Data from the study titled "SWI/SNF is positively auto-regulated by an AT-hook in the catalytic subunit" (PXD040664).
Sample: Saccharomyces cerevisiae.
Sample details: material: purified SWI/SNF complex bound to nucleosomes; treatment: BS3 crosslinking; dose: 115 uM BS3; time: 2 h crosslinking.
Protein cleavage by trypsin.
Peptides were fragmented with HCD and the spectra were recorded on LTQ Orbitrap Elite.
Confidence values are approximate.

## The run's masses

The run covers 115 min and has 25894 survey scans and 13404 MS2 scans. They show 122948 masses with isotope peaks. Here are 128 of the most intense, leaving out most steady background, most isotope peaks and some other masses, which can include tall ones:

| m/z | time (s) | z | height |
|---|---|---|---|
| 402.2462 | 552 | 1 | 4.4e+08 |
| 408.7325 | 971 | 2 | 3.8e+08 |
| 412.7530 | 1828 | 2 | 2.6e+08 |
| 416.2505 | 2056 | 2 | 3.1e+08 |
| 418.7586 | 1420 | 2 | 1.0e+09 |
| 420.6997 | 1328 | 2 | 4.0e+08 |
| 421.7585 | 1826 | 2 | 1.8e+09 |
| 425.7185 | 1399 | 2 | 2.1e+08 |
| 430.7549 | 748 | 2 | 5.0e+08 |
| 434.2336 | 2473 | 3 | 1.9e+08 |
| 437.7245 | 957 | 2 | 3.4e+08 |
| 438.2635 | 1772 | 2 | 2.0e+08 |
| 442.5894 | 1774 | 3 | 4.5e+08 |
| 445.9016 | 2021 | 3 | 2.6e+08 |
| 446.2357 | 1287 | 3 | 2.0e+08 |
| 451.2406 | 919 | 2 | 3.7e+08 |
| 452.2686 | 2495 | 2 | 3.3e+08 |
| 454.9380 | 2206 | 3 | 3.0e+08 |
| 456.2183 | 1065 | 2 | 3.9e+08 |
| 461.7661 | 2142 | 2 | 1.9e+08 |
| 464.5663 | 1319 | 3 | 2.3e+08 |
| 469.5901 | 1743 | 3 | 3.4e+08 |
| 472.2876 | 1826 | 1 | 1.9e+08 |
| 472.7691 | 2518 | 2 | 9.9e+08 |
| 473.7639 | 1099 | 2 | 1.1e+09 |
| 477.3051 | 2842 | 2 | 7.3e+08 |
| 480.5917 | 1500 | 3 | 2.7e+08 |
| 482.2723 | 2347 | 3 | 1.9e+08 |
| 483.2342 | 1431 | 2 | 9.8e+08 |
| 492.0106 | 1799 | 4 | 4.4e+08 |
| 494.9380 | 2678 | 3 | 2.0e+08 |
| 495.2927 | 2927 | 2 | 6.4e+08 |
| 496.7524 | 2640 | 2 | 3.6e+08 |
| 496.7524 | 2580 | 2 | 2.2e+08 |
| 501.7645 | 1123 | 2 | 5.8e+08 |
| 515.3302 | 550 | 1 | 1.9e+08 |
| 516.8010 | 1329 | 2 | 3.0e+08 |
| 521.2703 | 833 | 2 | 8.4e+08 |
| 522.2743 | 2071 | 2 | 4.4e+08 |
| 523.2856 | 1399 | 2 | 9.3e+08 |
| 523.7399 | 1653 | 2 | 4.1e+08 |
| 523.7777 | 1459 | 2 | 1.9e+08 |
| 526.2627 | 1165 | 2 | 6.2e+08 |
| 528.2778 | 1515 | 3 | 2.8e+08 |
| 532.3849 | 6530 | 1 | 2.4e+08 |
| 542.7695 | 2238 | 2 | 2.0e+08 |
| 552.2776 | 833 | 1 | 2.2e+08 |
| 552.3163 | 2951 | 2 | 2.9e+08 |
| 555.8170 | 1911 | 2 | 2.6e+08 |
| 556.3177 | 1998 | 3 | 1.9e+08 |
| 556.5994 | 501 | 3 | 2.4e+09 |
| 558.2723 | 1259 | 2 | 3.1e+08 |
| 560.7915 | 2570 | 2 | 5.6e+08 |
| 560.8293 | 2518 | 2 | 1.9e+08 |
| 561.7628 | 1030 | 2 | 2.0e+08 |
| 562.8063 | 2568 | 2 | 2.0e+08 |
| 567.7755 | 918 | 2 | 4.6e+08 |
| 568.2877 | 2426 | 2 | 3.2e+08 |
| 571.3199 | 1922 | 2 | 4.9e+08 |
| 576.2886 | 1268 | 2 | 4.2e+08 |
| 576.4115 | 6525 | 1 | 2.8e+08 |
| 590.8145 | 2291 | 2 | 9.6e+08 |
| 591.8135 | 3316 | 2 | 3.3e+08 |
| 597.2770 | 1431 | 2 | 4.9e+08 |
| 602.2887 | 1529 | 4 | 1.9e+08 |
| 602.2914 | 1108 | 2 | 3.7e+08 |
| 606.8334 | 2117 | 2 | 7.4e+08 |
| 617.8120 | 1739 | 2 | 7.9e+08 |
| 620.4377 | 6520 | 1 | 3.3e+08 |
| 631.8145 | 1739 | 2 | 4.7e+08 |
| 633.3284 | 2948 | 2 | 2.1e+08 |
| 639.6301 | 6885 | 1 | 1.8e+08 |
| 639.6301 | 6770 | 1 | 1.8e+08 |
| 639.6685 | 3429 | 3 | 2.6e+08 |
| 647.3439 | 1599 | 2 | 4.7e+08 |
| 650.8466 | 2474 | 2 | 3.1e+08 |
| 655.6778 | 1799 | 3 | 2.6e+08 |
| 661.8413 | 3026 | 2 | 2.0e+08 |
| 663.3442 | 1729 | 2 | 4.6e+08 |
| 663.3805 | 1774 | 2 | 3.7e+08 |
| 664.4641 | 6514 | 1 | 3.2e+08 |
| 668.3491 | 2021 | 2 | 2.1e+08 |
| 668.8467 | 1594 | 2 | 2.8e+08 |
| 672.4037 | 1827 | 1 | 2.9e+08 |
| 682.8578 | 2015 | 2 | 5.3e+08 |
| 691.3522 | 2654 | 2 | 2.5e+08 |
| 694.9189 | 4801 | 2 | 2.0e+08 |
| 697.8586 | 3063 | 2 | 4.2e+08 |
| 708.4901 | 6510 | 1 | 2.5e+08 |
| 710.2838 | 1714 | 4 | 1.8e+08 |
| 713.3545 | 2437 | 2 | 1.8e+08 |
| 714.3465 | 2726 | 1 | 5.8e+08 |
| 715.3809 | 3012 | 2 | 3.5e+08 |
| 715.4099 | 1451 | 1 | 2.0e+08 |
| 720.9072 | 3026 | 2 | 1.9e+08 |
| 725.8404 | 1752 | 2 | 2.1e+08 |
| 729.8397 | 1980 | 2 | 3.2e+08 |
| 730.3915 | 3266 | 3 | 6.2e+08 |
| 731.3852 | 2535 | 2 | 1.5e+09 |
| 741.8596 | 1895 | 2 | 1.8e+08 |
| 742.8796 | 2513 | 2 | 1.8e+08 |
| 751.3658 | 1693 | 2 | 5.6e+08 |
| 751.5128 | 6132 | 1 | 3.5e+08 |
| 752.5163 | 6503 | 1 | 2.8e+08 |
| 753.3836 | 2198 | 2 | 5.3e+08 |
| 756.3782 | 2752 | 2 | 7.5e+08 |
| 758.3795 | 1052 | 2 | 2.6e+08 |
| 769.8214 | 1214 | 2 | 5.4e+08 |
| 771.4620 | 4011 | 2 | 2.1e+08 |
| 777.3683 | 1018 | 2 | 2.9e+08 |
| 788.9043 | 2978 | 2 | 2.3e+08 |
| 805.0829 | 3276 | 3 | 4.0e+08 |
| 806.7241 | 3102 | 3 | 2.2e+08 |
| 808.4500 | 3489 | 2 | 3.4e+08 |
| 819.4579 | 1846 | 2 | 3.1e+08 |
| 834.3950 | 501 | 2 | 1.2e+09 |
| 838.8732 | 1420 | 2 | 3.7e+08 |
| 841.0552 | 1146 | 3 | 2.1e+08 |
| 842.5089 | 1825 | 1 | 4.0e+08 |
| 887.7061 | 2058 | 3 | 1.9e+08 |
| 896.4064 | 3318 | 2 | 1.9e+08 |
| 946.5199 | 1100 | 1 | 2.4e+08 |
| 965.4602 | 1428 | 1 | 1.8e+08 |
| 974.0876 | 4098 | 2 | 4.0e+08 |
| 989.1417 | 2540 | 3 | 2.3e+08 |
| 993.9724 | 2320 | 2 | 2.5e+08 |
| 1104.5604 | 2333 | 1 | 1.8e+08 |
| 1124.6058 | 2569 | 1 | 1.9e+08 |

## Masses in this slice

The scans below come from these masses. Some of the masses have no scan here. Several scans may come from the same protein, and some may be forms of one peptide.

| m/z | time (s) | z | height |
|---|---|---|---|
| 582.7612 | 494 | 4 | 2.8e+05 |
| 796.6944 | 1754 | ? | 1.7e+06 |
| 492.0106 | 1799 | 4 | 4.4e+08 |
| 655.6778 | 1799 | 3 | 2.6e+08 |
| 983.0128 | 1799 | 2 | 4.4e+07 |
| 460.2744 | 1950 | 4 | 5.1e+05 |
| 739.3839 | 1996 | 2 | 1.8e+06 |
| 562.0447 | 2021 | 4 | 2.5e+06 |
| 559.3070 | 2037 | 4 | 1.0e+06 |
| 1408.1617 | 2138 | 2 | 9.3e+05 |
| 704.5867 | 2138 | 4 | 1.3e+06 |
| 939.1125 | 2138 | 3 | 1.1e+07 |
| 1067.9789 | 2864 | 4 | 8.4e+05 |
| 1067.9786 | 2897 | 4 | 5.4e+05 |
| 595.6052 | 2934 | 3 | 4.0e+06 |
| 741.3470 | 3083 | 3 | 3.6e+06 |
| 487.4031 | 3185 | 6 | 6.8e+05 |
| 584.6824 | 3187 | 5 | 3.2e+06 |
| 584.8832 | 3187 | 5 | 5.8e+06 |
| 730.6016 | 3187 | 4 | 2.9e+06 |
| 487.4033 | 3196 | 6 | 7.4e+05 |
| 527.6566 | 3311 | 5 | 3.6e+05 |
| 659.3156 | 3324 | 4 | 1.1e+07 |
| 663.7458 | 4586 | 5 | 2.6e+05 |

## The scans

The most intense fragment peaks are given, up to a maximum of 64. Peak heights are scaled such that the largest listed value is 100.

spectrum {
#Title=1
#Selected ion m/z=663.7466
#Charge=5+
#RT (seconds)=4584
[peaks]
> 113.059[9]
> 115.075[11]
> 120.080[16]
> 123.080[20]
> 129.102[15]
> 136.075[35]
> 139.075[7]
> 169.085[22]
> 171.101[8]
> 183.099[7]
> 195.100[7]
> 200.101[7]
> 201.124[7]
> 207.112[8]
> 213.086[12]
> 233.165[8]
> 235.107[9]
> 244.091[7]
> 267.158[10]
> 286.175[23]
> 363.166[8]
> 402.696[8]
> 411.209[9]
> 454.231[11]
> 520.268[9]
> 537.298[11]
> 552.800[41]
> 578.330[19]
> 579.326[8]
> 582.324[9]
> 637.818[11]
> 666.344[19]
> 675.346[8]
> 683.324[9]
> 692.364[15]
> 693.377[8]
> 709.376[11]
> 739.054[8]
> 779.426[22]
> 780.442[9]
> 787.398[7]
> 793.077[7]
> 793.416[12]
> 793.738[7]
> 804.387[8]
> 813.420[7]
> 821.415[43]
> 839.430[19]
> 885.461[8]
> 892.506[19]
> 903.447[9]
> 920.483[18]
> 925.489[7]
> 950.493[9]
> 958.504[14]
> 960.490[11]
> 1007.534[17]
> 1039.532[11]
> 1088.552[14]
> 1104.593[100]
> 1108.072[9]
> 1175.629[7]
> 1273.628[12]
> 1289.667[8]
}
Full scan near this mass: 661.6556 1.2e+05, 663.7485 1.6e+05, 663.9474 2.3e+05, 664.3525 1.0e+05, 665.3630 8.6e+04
Assigned peaks: 1104.593 is y9; 821.415 is b7-H2O; 552.800 is y9++; 136.075 is Y immonium; 779.426 is y6; 666.344 is y5; 839.430 is b7; 892.506 is y7; 578.330 is b5-H2O; 920.483 is b8-H2O; 1007.534 is y8; 120.080 is F immonium; 129.102 is y1-H2O; 692.364 is b6-H2O; 958.504 is y16++; 793.416 is y20+++ M+1; 213.086 is internal PD; 454.231 is internal PINE; 709.376 is y12++; 537.298 is y4; 235.107 is internal YA; 520.268 is y4-NH3; 411.209 is b7-H2O++; 683.324 is internal PDLLED; 363.166 is internal YAQ; 207.112 is internal YA-CO; 1289.667 is y11; 244.091 is internal NE; 1175.629 is y10; 793.077 is y20+++; 201.124 is internal VT; 200.101 is internal AQ
Assignment: EQKPINEVYAQVTHLFQNAPDLLEDFKK (0.90)
From: Transcriptional regulatory protein SIN3 (SIN3, P22579)

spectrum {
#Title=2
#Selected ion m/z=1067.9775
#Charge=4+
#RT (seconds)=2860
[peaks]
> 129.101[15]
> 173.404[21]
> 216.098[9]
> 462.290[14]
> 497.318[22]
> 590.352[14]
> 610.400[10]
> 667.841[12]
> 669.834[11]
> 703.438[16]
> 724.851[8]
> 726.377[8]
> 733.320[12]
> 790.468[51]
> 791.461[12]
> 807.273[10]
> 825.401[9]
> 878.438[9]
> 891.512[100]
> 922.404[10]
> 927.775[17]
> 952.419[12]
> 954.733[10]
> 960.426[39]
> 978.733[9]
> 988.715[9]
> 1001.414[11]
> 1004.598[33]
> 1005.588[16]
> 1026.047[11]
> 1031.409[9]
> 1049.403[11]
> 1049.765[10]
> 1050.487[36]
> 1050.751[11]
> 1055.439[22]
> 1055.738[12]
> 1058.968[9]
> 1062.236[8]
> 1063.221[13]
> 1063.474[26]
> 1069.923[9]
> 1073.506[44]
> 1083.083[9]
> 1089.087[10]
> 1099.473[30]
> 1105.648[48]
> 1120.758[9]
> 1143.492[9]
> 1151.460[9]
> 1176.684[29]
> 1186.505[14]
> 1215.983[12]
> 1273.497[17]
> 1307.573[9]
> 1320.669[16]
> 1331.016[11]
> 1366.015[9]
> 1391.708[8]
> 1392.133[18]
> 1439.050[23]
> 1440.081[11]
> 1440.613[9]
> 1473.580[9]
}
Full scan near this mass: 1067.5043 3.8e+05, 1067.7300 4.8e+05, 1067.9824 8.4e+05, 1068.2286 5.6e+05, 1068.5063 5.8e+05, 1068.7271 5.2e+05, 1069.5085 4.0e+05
Assigned peaks: 891.512 is y8; 790.468 is y7; 1105.648 is y10; 1004.598 is y9; 1176.684 is y11; 1063.474 is prec-NH3++++; 1439.050 is b27++; 1273.497 is b24++; 703.438 is y6; 129.101 is y1-H2O; 590.352 is y5; 462.290 is y4; 1063.221 is prec-H2O++++; 1215.983 is b23++; 1331.016 is b25++; 807.273 is b9; 1151.460 is b22++; 988.715 is b28+++; 1366.015 is b26-NH3++; 216.098 is internal SQ; 1031.409 is b29+++; 1473.580 is b28-H2O++; 1069.923 is b21++
Assignment: SSGDNSGSDGKNDDDVNRNGFYEDDSESQATLTSLQTTLK at M+1 (0.90)
From: Transcription factor PDR1 (PDR1, P12383)

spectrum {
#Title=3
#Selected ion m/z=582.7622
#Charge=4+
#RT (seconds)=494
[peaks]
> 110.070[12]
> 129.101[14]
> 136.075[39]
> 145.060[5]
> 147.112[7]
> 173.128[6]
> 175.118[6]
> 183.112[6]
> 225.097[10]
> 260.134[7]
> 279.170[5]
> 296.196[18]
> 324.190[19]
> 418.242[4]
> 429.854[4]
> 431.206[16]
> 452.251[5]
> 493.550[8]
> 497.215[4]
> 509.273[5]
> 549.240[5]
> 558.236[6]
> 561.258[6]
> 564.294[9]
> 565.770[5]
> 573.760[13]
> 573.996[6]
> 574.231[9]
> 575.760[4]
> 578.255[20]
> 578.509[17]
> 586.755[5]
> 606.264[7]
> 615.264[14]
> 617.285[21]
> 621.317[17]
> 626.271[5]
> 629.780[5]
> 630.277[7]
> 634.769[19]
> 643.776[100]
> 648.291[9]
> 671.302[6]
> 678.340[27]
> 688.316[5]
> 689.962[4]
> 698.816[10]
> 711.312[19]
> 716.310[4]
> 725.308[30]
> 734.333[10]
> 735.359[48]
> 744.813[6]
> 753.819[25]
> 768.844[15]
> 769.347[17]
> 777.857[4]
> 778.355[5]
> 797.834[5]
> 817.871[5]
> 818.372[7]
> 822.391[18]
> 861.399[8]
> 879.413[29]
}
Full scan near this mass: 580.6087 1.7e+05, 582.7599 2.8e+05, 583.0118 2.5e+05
Assigned peaks: 643.776 is b16++; 735.359 is y9; 136.075 is Y immonium; 725.308 is b17++; 879.413 is y11; 678.340 is y8; 753.819 is b18++; 578.255 is prec-H2O++++; 634.769 is b16-H2O++; 822.391 is y10; 578.509 is prec-NH3++++; 621.317 is y7; 431.206 is y11-H2O++; 615.264 is b15++; 129.101 is y1-H2O; 110.070 is H immonium; 225.097 is b2; 564.294 is y6; 861.399 is y11-H2O; 147.112 is y1; 606.264 is b15-H2O++; 744.813 is b18-H2O++; 558.236 is b13++; 586.755 is b14++; 549.240 is b13-H2O++; 145.060 is internal SG; 716.310 is b17-H2O++
Assignment: HSSGGGSR[+14.0157]GGSSSGGGYGSGGGGSSSVK (0.90)
From: Keratin, type II cytoskeletal 2 epidermal (KRT2, P35908, Homo sapiens) (or a close relative), a common contaminant

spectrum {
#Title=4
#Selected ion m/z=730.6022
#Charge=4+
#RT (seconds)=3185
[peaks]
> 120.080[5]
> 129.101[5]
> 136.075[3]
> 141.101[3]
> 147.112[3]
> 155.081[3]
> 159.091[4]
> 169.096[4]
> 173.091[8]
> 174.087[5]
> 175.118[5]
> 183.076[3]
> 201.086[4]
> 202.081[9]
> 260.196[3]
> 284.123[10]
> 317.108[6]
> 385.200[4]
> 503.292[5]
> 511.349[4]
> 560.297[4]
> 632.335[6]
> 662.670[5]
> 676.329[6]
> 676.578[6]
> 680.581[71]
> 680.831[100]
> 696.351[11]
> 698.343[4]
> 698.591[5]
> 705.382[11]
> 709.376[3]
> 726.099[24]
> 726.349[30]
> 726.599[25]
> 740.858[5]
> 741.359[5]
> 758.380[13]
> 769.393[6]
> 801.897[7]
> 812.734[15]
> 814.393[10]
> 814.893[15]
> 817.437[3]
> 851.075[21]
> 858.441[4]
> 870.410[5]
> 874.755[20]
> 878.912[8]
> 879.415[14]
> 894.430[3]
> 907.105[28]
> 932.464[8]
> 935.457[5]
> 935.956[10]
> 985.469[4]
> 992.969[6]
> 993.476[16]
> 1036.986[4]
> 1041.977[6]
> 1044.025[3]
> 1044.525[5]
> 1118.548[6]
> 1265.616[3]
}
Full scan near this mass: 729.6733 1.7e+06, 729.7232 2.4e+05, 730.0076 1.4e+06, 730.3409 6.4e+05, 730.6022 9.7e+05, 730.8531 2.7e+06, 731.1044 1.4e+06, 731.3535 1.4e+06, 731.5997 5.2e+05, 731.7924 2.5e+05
Assigned peaks: 680.831 is y22++++ M+1; 680.581 is y22++++; 726.349 is prec-NH3++++; 907.105 is y22+++; 726.599 is prec-NH3++++ M+1; 726.099 is prec-H2O++++; 851.075 is y20+++; 874.755 is y21+++; 812.734 is y19+++; 758.380 is y18+++; 696.351 is y17+++; 284.123 is internal PAD; 932.464 is y7; 173.091 is a2; 769.393 is y6; 632.335 is y5; 1044.525 is y17++ M+1; 662.670 is y16+++; 503.292 is y4; 175.118 is y1; 698.591 is y23++++ M+1; 698.343 is y23++++; 159.091 is W immonium; 201.086 is b2; 385.200 is y6++; 985.469 is b17-H2O++; 136.075 is Y immonium; 1044.025 is y17++; 183.076 is b2-H2O
Assignment: EAPADYWTHAYRDVLAQYHEAKER (0.99)
From: Transcription regulatory protein SNF6 (SNF6, P18888)

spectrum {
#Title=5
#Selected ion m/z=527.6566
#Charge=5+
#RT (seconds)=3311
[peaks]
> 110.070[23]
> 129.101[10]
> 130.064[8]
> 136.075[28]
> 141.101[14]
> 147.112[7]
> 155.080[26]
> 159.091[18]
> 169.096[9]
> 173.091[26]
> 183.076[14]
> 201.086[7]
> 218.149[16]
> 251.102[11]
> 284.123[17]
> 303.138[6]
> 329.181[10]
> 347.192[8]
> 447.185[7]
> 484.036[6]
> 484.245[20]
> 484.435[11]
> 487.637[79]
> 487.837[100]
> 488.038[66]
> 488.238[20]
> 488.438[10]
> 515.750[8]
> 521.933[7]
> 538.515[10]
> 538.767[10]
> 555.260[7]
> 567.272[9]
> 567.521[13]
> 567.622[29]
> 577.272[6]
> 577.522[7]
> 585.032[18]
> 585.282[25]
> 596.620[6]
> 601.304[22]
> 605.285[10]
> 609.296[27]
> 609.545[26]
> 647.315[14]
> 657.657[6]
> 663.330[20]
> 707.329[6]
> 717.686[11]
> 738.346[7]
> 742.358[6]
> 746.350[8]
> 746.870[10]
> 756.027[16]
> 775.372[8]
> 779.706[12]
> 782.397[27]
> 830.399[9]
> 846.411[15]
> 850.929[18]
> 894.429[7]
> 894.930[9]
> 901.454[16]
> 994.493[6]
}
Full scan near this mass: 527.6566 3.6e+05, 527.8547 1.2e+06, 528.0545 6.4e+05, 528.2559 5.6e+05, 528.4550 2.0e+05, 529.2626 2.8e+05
Relative to scan 4, the neutral mass is about 285.13 Da lighter. Recurring here: scan 4's b2. Shifted by that mass, divided by the ion's charge: scan 4's y5 to 347.192 (y3 here), y7 to 647.315 (y5 here), y16+++ to 567.622 (y14+++ here), y17++ to 901.454 (y15++ here), y17+++ to 601.304 (y15+++ here).
Assigned peaks: 487.837 is y20^5 M+1; 487.637 is y20^5; 488.038 is y20^5 M+2; 567.622 is y14+++; 136.075 is Y immonium; 782.397 is y13++; 173.091 is a2; 110.070 is H immonium; 601.304 is y15+++; 488.238 is y20^5 M+3; 663.330 is y16+++; 484.245 is y4; 850.929 is y14++; 159.091 is W immonium; 284.123 is internal PAD; 901.454 is y15++; 756.027 is y18+++; 218.149 is y2; 846.411 is y7; 647.315 is y5; 183.076 is b2-H2O; 779.706 is y19+++; 717.686 is y17+++; 129.101 is y1-H2O; 746.870 is y12++; 329.181 is y3-H2O; 894.930 is b15++; 775.372 is y6; 347.192 is y3; 147.112 is y1; 521.933 is y13+++; 201.086 is b2; 447.185 is internal PADY; 994.493 is y16++
Assignment: EAPADYWTHAYRDVLAQYHEAK (0.99)
From: Transcription regulatory protein SNF6 (SNF6, P18888)

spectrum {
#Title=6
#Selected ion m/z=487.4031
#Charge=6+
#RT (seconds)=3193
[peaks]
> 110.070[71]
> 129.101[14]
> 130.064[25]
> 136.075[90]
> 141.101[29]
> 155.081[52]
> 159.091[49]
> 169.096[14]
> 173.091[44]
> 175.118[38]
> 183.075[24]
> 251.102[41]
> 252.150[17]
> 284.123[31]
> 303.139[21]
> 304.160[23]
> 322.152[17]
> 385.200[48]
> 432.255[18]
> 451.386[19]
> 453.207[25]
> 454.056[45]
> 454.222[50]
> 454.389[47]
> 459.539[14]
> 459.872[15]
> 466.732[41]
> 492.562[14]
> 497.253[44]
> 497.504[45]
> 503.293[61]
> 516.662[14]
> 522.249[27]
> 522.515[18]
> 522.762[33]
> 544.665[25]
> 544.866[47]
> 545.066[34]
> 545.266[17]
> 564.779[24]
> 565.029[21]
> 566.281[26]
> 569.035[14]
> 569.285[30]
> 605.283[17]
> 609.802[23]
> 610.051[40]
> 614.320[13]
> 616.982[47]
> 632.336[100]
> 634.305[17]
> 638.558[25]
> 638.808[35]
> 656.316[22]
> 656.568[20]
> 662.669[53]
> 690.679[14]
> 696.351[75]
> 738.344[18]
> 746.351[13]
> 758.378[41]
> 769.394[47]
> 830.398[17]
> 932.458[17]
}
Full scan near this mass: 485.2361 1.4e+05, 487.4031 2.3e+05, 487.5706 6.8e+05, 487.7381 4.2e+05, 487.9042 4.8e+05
Same neutral mass as scan 4, at another charge and at about the same time. The peaks in common include that scan's y4, y5, y6, y6++, y7, y16+++, y17+++ and y18+++.
Assigned peaks: 632.336 is y5; 136.075 is Y immonium; 696.351 is y17+++; 110.070 is H immonium; 503.293 is y4; 662.669 is y16+++; 454.222 is y22^6 M+1; 159.091 is W immonium; 385.200 is y6++; 454.389 is y22^6 M+2; 616.982 is y15+++; 769.394 is y6; 454.056 is y22^6; 173.091 is a2; 758.378 is y18+++; 466.732 is y7++; 175.118 is y1; 284.123 is internal PAD; 141.101 is internal AP-CO; 522.249 is y8-NH3++; 566.281 is y9++; 183.075 is b2-H2O; 304.160 is y2; 432.255 is y3; 252.150 is y4++; 932.458 is y7; 169.096 is internal AP; 614.320 is y5-H2O
Assignment: EAPADYWTHAYRDVLAQYHEAKER (0.99)
From: Transcription regulatory protein SNF6 (SNF6, P18888)

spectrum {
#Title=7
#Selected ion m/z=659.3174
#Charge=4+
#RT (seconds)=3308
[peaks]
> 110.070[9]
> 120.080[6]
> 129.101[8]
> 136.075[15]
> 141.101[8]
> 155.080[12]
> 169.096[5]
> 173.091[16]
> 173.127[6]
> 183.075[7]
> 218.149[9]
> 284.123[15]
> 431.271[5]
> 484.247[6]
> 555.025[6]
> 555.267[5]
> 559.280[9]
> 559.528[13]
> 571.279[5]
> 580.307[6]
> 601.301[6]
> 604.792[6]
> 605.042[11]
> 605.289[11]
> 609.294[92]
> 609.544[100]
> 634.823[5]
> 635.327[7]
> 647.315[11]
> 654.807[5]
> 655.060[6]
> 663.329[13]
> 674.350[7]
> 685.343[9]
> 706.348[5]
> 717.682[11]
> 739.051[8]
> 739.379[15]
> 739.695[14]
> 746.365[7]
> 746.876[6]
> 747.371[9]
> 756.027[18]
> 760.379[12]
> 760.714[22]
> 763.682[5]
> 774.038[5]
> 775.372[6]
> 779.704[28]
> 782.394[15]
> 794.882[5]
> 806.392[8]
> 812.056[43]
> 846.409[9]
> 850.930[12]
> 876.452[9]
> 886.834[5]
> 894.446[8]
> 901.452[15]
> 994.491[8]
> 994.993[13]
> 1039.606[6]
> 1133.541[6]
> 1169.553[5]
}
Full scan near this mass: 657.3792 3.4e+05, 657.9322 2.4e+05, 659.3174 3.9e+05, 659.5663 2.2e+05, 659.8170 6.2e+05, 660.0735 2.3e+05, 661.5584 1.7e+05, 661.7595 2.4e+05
The same neutral mass as scan 5, at another charge and at about the same time. Recurring here: that scan's y13++, y14++, y15++, y15+++, y16++, y16+++, y18+++ and y19+++.
Assigned peaks: 609.544 is y20++++ M+1; 609.294 is y20++++; 812.056 is y20+++; 779.704 is y19+++; 756.027 is y18+++; 173.091 is a2; 136.075 is Y immonium; 284.123 is internal PAD; 901.452 is y15++; 782.394 is y13++; 994.993 is y16++ M+1; 663.329 is y16+++; 850.930 is y14++; 647.315 is y5; 846.409 is y7; 747.371 is y12++ M+1; 218.149 is y2; 110.070 is H immonium; 129.101 is y1-H2O; 994.491 is y16++; 183.075 is b2-H2O; 775.372 is y6; 655.060 is prec-NH3++++; 484.247 is y4; 1133.541 is y18++; 746.876 is y12++; 601.301 is y15+++; 654.807 is prec-H2O++++
Assignment: EAPADYWTHAYRDVLAQYHEAK (0.99)
From: Transcription regulatory protein SNF6 (SNF6, P18888)

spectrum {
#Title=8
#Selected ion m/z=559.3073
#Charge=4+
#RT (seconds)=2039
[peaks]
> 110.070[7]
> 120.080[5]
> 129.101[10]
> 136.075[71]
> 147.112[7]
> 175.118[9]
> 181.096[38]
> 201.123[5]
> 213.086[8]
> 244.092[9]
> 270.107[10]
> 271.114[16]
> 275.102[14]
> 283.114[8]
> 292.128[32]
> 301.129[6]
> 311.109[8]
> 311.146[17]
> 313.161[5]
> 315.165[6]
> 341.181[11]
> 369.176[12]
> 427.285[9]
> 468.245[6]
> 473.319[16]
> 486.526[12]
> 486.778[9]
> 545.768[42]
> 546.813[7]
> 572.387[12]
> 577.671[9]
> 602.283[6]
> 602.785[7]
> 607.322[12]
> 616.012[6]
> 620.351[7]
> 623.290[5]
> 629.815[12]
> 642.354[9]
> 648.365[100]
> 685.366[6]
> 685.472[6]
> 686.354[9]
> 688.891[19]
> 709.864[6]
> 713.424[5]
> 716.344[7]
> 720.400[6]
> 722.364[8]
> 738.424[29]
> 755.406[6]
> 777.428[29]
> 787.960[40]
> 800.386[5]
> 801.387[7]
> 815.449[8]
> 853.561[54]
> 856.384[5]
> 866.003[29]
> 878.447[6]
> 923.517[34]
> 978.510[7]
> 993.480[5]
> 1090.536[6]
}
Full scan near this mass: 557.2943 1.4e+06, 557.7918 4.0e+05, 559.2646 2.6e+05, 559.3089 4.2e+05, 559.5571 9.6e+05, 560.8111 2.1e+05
Assigned peaks: 648.365 is y18+++; 136.075 is Y immonium; 853.561 is y8; 787.960 is y14++; 923.517 is y17++; 292.128 is b2; 866.003 is y16++; 738.424 is y13++; 688.891 is y12++; 473.319 is y4; 275.102 is b2-NH3; 369.176 is internal PDGV; 486.526 is y18++++; 572.387 is y5; 270.107 is internal PDG; 175.118 is y1; 486.778 is y18++++ M+1; 577.671 is y16+++; 427.285 is y8++; 213.086 is internal PD; 110.070 is H immonium; 468.245 is internal PDGVV; 685.472 is y6; 616.012 is y17+++
Assignment: YQPDGVVVHRDDPALVGKLR (0.99)
From: Transcription regulatory protein SNF6 (SNF6, P18888)

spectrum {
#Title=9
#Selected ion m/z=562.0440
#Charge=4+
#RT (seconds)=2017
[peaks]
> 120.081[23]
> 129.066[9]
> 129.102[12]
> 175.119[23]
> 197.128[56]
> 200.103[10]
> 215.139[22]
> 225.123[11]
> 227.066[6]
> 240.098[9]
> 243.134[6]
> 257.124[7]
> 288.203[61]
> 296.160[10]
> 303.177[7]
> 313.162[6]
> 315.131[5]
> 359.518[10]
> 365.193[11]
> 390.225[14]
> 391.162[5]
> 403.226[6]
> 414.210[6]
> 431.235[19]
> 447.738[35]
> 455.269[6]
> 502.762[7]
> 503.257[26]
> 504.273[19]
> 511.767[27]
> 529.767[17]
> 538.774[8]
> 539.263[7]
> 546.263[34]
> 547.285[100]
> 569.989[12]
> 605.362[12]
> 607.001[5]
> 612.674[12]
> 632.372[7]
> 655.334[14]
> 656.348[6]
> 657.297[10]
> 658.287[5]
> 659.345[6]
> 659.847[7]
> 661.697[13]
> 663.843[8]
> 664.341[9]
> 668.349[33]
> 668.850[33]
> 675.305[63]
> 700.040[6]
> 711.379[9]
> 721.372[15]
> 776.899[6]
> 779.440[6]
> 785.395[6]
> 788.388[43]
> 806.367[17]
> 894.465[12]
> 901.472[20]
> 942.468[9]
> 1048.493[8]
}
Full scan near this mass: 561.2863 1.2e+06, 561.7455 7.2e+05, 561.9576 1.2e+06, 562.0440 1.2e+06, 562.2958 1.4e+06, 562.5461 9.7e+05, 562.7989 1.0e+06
Assigned peaks: no assignments
Assignment: unidentified

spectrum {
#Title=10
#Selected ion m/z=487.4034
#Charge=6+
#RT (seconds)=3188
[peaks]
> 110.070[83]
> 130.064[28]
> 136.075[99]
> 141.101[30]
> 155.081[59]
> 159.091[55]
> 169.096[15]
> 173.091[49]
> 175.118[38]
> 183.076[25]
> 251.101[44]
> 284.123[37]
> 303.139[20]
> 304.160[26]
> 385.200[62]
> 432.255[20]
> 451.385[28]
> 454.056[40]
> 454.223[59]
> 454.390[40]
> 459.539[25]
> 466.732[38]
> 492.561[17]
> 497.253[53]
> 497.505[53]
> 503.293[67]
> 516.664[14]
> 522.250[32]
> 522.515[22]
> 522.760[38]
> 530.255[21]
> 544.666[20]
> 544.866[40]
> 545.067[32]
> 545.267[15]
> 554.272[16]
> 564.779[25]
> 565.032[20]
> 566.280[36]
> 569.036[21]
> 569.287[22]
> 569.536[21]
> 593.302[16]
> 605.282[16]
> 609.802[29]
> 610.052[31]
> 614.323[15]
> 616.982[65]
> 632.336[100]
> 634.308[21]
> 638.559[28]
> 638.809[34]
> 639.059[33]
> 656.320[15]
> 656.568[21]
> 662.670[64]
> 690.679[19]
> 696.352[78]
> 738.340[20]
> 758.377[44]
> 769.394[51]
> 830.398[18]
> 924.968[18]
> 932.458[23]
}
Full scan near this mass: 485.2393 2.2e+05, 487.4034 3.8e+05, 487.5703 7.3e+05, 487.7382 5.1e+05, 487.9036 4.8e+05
Same precursor as scan 6 and at about the same time. Shared peaks include scan 6's y7, y7++, y9++, y15+++, y16+++, y17+++, y18+++ and y22^6.
Assigned peaks: 632.336 is y5; 136.075 is Y immonium; 110.070 is H immonium; 696.352 is y17+++; 503.293 is y4; 616.982 is y15+++; 662.670 is y16+++; 385.200 is y6++; 454.223 is y22^6 M+1; 159.091 is W immonium; 769.394 is y6; 173.091 is a2; 758.377 is y18+++; 454.390 is y22^6 M+2; 454.056 is y22^6; 175.118 is y1; 466.732 is y7++; 284.123 is internal PAD; 566.280 is y9++; 522.250 is y8-NH3++; 141.101 is internal AP-CO; 304.160 is y2; 183.076 is b2-H2O; 932.458 is y7; 432.255 is y3; 924.968 is y15++; 593.302 is y14+++; 169.096 is internal AP; 614.323 is y5-H2O
Assignment: EAPADYWTHAYRDVLAQYHEAKER (0.99)
From: Transcription regulatory protein SNF6 (SNF6, P18888)

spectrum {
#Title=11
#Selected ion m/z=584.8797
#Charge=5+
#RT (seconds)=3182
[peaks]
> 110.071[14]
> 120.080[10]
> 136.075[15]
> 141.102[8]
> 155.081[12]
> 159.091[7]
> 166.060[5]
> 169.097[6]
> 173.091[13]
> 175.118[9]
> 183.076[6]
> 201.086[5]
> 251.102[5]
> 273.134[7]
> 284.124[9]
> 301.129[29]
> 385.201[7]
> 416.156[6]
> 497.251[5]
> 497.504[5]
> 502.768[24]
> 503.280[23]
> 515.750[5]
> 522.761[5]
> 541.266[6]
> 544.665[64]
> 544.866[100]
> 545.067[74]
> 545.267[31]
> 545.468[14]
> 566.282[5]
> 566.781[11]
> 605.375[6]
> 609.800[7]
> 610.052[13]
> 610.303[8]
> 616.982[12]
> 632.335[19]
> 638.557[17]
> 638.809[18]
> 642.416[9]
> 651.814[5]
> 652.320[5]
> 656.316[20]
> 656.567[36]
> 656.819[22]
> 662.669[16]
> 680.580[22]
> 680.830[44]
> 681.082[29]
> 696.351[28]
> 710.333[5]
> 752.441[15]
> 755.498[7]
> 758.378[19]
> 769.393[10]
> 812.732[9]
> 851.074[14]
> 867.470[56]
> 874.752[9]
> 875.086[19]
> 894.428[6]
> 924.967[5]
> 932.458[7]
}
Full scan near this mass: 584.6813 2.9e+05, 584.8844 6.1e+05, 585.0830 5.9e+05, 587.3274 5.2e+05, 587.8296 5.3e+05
Assigned peaks: 544.866 is y22^5 M+1; 545.067 is y22^5 M+2; 544.665 is y22^5; 545.267 is y22^5 M+3; 696.351 is y17+++; 875.086 is y21+++ M+1; 632.335 is y5; 758.378 is y18+++; 662.669 is y16+++; 136.075 is Y immonium; 110.071 is H immonium; 851.074 is y20+++; 173.091 is a2; 616.982 is y15+++; 566.781 is y9++ M+1; 769.393 is y6; 874.752 is y21+++; 284.124 is internal PAD; 175.118 is y1; 812.732 is y19+++; 932.458 is y7; 385.201 is y6++; 159.091 is W immonium; 183.076 is b2-H2O; 201.086 is b2; 566.282 is y9++; 924.967 is y15++
Assignment: EAPADYWTHAYRDVLAQYHEAKER at M+1 (0.98)
From: Transcription regulatory protein SNF6 (SNF6, P18888)

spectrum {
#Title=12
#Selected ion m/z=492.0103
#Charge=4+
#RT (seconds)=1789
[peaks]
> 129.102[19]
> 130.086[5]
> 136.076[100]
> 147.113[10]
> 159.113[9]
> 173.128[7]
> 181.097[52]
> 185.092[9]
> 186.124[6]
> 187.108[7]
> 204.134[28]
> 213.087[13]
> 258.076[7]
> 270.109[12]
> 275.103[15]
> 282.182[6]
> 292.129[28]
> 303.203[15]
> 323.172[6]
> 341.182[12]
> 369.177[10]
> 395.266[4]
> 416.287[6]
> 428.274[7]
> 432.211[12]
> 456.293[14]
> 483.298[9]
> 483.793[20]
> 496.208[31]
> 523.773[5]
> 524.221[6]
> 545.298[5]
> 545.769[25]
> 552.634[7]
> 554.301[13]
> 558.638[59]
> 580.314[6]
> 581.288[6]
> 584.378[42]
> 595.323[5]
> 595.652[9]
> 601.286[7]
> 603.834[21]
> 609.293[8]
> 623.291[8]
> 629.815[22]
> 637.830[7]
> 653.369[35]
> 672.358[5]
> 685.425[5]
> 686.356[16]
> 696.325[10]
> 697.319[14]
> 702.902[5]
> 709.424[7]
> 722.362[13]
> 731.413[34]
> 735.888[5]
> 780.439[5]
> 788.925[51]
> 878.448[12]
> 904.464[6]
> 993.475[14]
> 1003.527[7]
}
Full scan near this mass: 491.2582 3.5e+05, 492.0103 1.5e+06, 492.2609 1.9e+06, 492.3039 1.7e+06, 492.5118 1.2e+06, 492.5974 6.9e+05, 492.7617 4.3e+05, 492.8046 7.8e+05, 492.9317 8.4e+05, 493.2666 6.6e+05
Compared with scan 8, this peptide measures about 269.19 Da lighter. Shared peaks include scan 8's b2. Shifted by that mass, divided by the ion's charge: scan 8's y4 to 204.134 (y2 here), y5 to 303.203 (y3 here), y6 to 416.287 (y4 here), y8 to 584.378 (y6 here), y12++ to 554.301 (y10++ here).
Assigned peaks: 136.076 is Y immonium; 558.638 is y16+++; 788.925 is y15++; 584.378 is y6; 653.369 is y12++; 731.413 is y14++; 204.134 is y2; 292.129 is b2; 603.834 is y11++; 129.102 is y1-H2O; 303.203 is y3; 275.103 is b2-NH3; 554.301 is y10++; 213.087 is internal PD; 270.109 is internal PDG; 369.177 is internal PDGV; 147.113 is y1; 185.092 is internal PD-CO; 187.108 is y2-NH3; 186.124 is y2-H2O; 524.221 is internal HRDD; 282.182 is internal PAL; 416.287 is y4; 130.086 is y1-NH3; 595.323 is y11-NH3++; 545.298 is y10-H2O++; 702.902 is y13++
Assignment: YQPDGVVVHRDDPALVGK (0.99)
From: Transcription regulatory protein SNF6 (SNF6, P18888)

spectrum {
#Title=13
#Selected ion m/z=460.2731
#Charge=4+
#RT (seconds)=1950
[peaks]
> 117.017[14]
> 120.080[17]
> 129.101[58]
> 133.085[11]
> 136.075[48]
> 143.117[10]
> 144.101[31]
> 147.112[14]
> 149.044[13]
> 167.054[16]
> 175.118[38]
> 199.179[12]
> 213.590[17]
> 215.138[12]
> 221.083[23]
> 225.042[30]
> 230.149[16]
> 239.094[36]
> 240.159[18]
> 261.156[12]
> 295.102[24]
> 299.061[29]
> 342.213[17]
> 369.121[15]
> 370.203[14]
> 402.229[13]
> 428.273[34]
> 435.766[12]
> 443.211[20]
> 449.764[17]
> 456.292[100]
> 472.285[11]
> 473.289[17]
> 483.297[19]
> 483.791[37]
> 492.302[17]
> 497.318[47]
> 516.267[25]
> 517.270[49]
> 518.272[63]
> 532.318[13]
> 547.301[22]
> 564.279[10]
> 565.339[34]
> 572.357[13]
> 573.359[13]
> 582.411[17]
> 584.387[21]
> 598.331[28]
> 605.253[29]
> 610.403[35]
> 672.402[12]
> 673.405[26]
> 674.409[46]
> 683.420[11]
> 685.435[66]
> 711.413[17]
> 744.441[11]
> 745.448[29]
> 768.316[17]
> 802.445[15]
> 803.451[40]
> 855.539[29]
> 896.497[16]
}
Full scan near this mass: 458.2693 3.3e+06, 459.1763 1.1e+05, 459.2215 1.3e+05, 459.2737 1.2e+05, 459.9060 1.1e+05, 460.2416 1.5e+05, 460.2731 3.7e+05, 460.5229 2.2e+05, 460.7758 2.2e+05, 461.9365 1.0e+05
Assigned peaks: 456.292 is y4; 685.435 is y6; 175.118 is y1; 483.791 is y9-NH3++; 428.273 is y8++; 855.539 is y8; 584.387 is y5; 483.297 is y9-H2O++; 492.302 is y9++; 342.213 is y3-NH3
Assignment: KILRDN[+0.9840]IQGITKPAIR at M+1 (0.60); or KILRDN[+0.9840]IQ[+0.9840]GITKPAIR (0.10)
Either deamidation, or the instrument picked a heavier isotope.
From: Histone H4 (HHF1, P02309), if the peptide is right

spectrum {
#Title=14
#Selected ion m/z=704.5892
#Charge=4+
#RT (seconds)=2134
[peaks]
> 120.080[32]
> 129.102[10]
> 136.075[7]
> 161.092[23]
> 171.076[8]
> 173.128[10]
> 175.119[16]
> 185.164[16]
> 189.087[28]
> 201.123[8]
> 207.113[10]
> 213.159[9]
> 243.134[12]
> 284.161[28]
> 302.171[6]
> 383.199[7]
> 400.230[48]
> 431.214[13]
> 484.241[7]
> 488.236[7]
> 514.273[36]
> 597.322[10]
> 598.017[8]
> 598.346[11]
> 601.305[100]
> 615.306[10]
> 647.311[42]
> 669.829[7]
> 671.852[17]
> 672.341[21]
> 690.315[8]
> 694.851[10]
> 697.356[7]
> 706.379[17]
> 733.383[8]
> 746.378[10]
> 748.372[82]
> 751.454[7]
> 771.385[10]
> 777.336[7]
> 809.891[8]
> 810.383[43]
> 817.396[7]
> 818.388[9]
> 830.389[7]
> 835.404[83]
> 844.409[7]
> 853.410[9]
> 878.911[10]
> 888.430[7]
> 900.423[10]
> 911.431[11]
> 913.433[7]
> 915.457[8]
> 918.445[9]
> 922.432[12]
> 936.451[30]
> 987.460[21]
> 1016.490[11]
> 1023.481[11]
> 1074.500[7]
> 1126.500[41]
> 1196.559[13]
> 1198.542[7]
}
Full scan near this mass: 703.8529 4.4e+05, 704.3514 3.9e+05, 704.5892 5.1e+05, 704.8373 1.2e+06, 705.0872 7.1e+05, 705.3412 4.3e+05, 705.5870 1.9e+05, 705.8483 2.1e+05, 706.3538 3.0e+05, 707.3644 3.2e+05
Assigned peaks: 601.305 is y5; 835.404 is y7; 748.372 is y6; 400.230 is y3; 514.273 is y4; 120.080 is F immonium; 936.451 is y8; 189.087 is b2; 284.161 is b3-H2O; 161.092 is a2; 175.119 is y1; 431.214 is b4; 243.134 is internal LE; 1023.481 is y9; 771.385 is b8-H2O; 173.128 is internal SL-CO; 918.445 is y8-H2O; 853.410 is b16++; 201.123 is internal SL; 171.076 is b2-H2O; 809.891 is b15++; 488.236 is b5; 844.409 is b16-H2O++; 383.199 is y3-NH3; 817.396 is y7-H2O; 302.171 is b3
Assignment: TSLEGTTVQVKEETDSSSTSFSNPQR (0.99)
From: Transcription factor PDR1 (PDR1, P12383)

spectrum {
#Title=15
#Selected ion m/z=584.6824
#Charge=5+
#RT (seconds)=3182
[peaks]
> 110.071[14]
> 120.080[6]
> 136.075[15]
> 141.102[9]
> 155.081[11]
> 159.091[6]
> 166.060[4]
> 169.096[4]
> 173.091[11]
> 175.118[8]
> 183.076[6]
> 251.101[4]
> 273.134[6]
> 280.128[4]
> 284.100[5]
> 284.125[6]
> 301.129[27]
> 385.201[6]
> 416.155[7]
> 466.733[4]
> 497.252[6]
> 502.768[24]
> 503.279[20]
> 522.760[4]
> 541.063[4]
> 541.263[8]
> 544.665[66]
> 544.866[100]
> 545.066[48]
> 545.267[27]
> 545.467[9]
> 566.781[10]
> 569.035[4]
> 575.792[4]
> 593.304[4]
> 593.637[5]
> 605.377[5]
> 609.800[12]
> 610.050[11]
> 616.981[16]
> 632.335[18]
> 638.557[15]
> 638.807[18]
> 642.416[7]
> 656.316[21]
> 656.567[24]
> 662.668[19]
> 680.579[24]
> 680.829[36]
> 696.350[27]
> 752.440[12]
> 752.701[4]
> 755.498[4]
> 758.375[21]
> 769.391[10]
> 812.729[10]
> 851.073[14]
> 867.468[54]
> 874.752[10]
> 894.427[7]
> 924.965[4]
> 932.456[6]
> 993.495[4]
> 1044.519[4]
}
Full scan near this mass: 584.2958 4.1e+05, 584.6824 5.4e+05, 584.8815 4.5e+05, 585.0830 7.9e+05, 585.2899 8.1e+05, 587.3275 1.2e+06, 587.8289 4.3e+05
Same neutral mass as scan 6, at another charge and at about the same time. The peaks in common include that scan's y6, y6++, y7, y7++, y15+++, y16+++, y17+++ and y18+++.
Assigned peaks: 544.866 is y22^5 M+1; 544.665 is y22^5; 545.066 is y22^5 M+2; 696.350 is y17+++; 545.267 is y22^5 M+3; 758.375 is y18+++; 662.668 is y16+++; 632.335 is y5; 616.981 is y15+++; 136.075 is Y immonium; 851.073 is y20+++; 110.071 is H immonium; 173.091 is a2; 874.752 is y21+++; 812.729 is y19+++; 769.391 is y6; 175.118 is y1; 284.125 is internal PAD; 385.201 is y6++; 183.076 is b2-H2O; 932.456 is y7; 159.091 is W immonium; 593.637 is y14+++ M+1; 924.965 is y15++; 993.495 is y16++; 593.304 is y14+++; 466.733 is y7++; 280.128 is b3-H2O
Assignment: EAPADYWTHAYRDVLAQYHEAKER (0.99)
From: Transcription regulatory protein SNF6 (SNF6, P18888)

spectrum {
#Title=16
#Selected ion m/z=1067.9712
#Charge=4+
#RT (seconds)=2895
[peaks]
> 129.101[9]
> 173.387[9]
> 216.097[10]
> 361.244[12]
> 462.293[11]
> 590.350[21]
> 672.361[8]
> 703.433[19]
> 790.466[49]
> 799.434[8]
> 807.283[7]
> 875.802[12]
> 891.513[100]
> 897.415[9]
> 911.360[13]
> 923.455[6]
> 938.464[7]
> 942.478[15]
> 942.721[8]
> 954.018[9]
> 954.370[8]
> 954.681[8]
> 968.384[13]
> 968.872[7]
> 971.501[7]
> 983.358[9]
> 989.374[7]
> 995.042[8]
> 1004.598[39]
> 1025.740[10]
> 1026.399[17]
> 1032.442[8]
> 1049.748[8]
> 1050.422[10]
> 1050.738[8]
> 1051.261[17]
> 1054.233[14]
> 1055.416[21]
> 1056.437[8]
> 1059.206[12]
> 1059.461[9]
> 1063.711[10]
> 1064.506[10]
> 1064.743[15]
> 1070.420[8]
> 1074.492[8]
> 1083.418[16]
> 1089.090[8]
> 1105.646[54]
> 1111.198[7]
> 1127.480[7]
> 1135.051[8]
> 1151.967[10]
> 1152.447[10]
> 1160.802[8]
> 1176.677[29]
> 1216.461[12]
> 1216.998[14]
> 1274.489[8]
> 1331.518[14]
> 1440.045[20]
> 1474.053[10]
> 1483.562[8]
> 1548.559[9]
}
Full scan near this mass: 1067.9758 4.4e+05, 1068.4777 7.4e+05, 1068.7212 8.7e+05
Assigned peaks: 891.513 is y8; 1105.646 is y10; 790.466 is y7; 1004.598 is y9; 1176.677 is y11; 590.350 is y5; 1055.416 is b30+++; 703.433 is y6; 1331.518 is b25++; 968.384 is b19++; 361.244 is y3; 1216.461 is b23++; 462.293 is y4; 1063.711 is prec-NH3++++; 216.097 is internal SQ; 1474.053 is b28-H2O++; 1151.967 is b22++; 129.101 is y1-H2O; 1089.090 is b31+++; 1070.420 is b21++; 807.283 is b9
Assignment: SSGDNSGSDGKNDDDVNRN[+0.9840]GFYEDDSESQATLTSLQTTLK (0.30); or SSGDNSGSDGKN[+0.9840]DDDVNRNGFYEDDSESQATLTSLQTTLK (0.20); or SSGDNSGSDGKNDDDVN[+0.9840]RNGFYEDDSESQATLTSLQTTLK (0.15); or SSGDN[+0.9840]SGSDGKNDDDVNRNGFYEDDSESQATLTSLQTTLK (0.15)
Localization is not certain.
From: Transcription factor PDR1 (PDR1, P12383)

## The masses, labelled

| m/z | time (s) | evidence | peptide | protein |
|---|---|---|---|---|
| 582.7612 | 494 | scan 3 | HSSGGGSR[+14.0157]GGSSSGGGYGSGGGGSSSVK | KRT2 of Homo sapiens (or a close relative), a contaminant |
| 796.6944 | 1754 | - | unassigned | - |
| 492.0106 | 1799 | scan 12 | YQPDGVVVHRDDPALVGK | SNF6 |
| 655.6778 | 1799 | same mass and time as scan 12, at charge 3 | YQPDGVVVHRDDPALVGK | SNF6 |
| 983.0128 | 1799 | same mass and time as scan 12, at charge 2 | YQPDGVVVHRDDPALVGK | SNF6 |
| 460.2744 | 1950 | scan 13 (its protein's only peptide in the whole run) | KILRDN[+0.9840]IQGITKPAIR at M+1 (uncertain) | HHF1, if the peptide is right (rests on one peptide) |
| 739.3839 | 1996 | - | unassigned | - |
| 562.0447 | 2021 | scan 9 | unassigned | - |
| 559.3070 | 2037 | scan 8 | YQPDGVVVHRDDPALVGKLR | SNF6 |
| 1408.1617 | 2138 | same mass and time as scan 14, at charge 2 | TSLEGTTVQVKEETDSSSTSFSNPQR | PDR1 |
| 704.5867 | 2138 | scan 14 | TSLEGTTVQVKEETDSSSTSFSNPQR | PDR1 |
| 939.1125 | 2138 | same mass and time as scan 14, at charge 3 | TSLEGTTVQVKEETDSSSTSFSNPQR | PDR1 |
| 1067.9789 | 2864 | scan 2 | SSGDNSGSDGKNDDDVNRNGFYEDDSESQATLTSLQTTLK at M+1 | PDR1 |
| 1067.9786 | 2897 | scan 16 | SSGDNSGSDGKNDDDVNRN[+0.9840]GFYEDDSESQATLTSLQTTLK (site uncertain) | PDR1 |
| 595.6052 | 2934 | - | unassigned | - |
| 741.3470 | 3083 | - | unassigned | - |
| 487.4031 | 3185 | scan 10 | EAPADYWTHAYRDVLAQYHEAKER | SNF6 |
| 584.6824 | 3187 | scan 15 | EAPADYWTHAYRDVLAQYHEAKER | SNF6 |
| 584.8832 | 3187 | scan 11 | EAPADYWTHAYRDVLAQYHEAKER at M+1 | SNF6 |
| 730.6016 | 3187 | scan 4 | EAPADYWTHAYRDVLAQYHEAKER | SNF6 |
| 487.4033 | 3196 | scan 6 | EAPADYWTHAYRDVLAQYHEAKER | SNF6 |
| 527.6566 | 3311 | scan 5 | EAPADYWTHAYRDVLAQYHEAK | SNF6 |
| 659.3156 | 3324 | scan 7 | EAPADYWTHAYRDVLAQYHEAK | SNF6 |
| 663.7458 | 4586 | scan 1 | EQKPINEVYAQVTHLFQNAPDLLEDFKK | SIN3 |

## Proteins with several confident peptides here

- Scans 2, 14 and 16: 2 peptides of Transcription factor PDR1 (PDR1, P12383). These scans cover residues 89-114 and 138-177 of its 1068 residues.
- Scans 4, 5, 6, 7, 8, 10, 11, 12 and 15: 4 peptides of Transcription regulatory protein SNF6 (SNF6, P18888). These scans cover residues 199-218 and 223-246 of its 332 residues.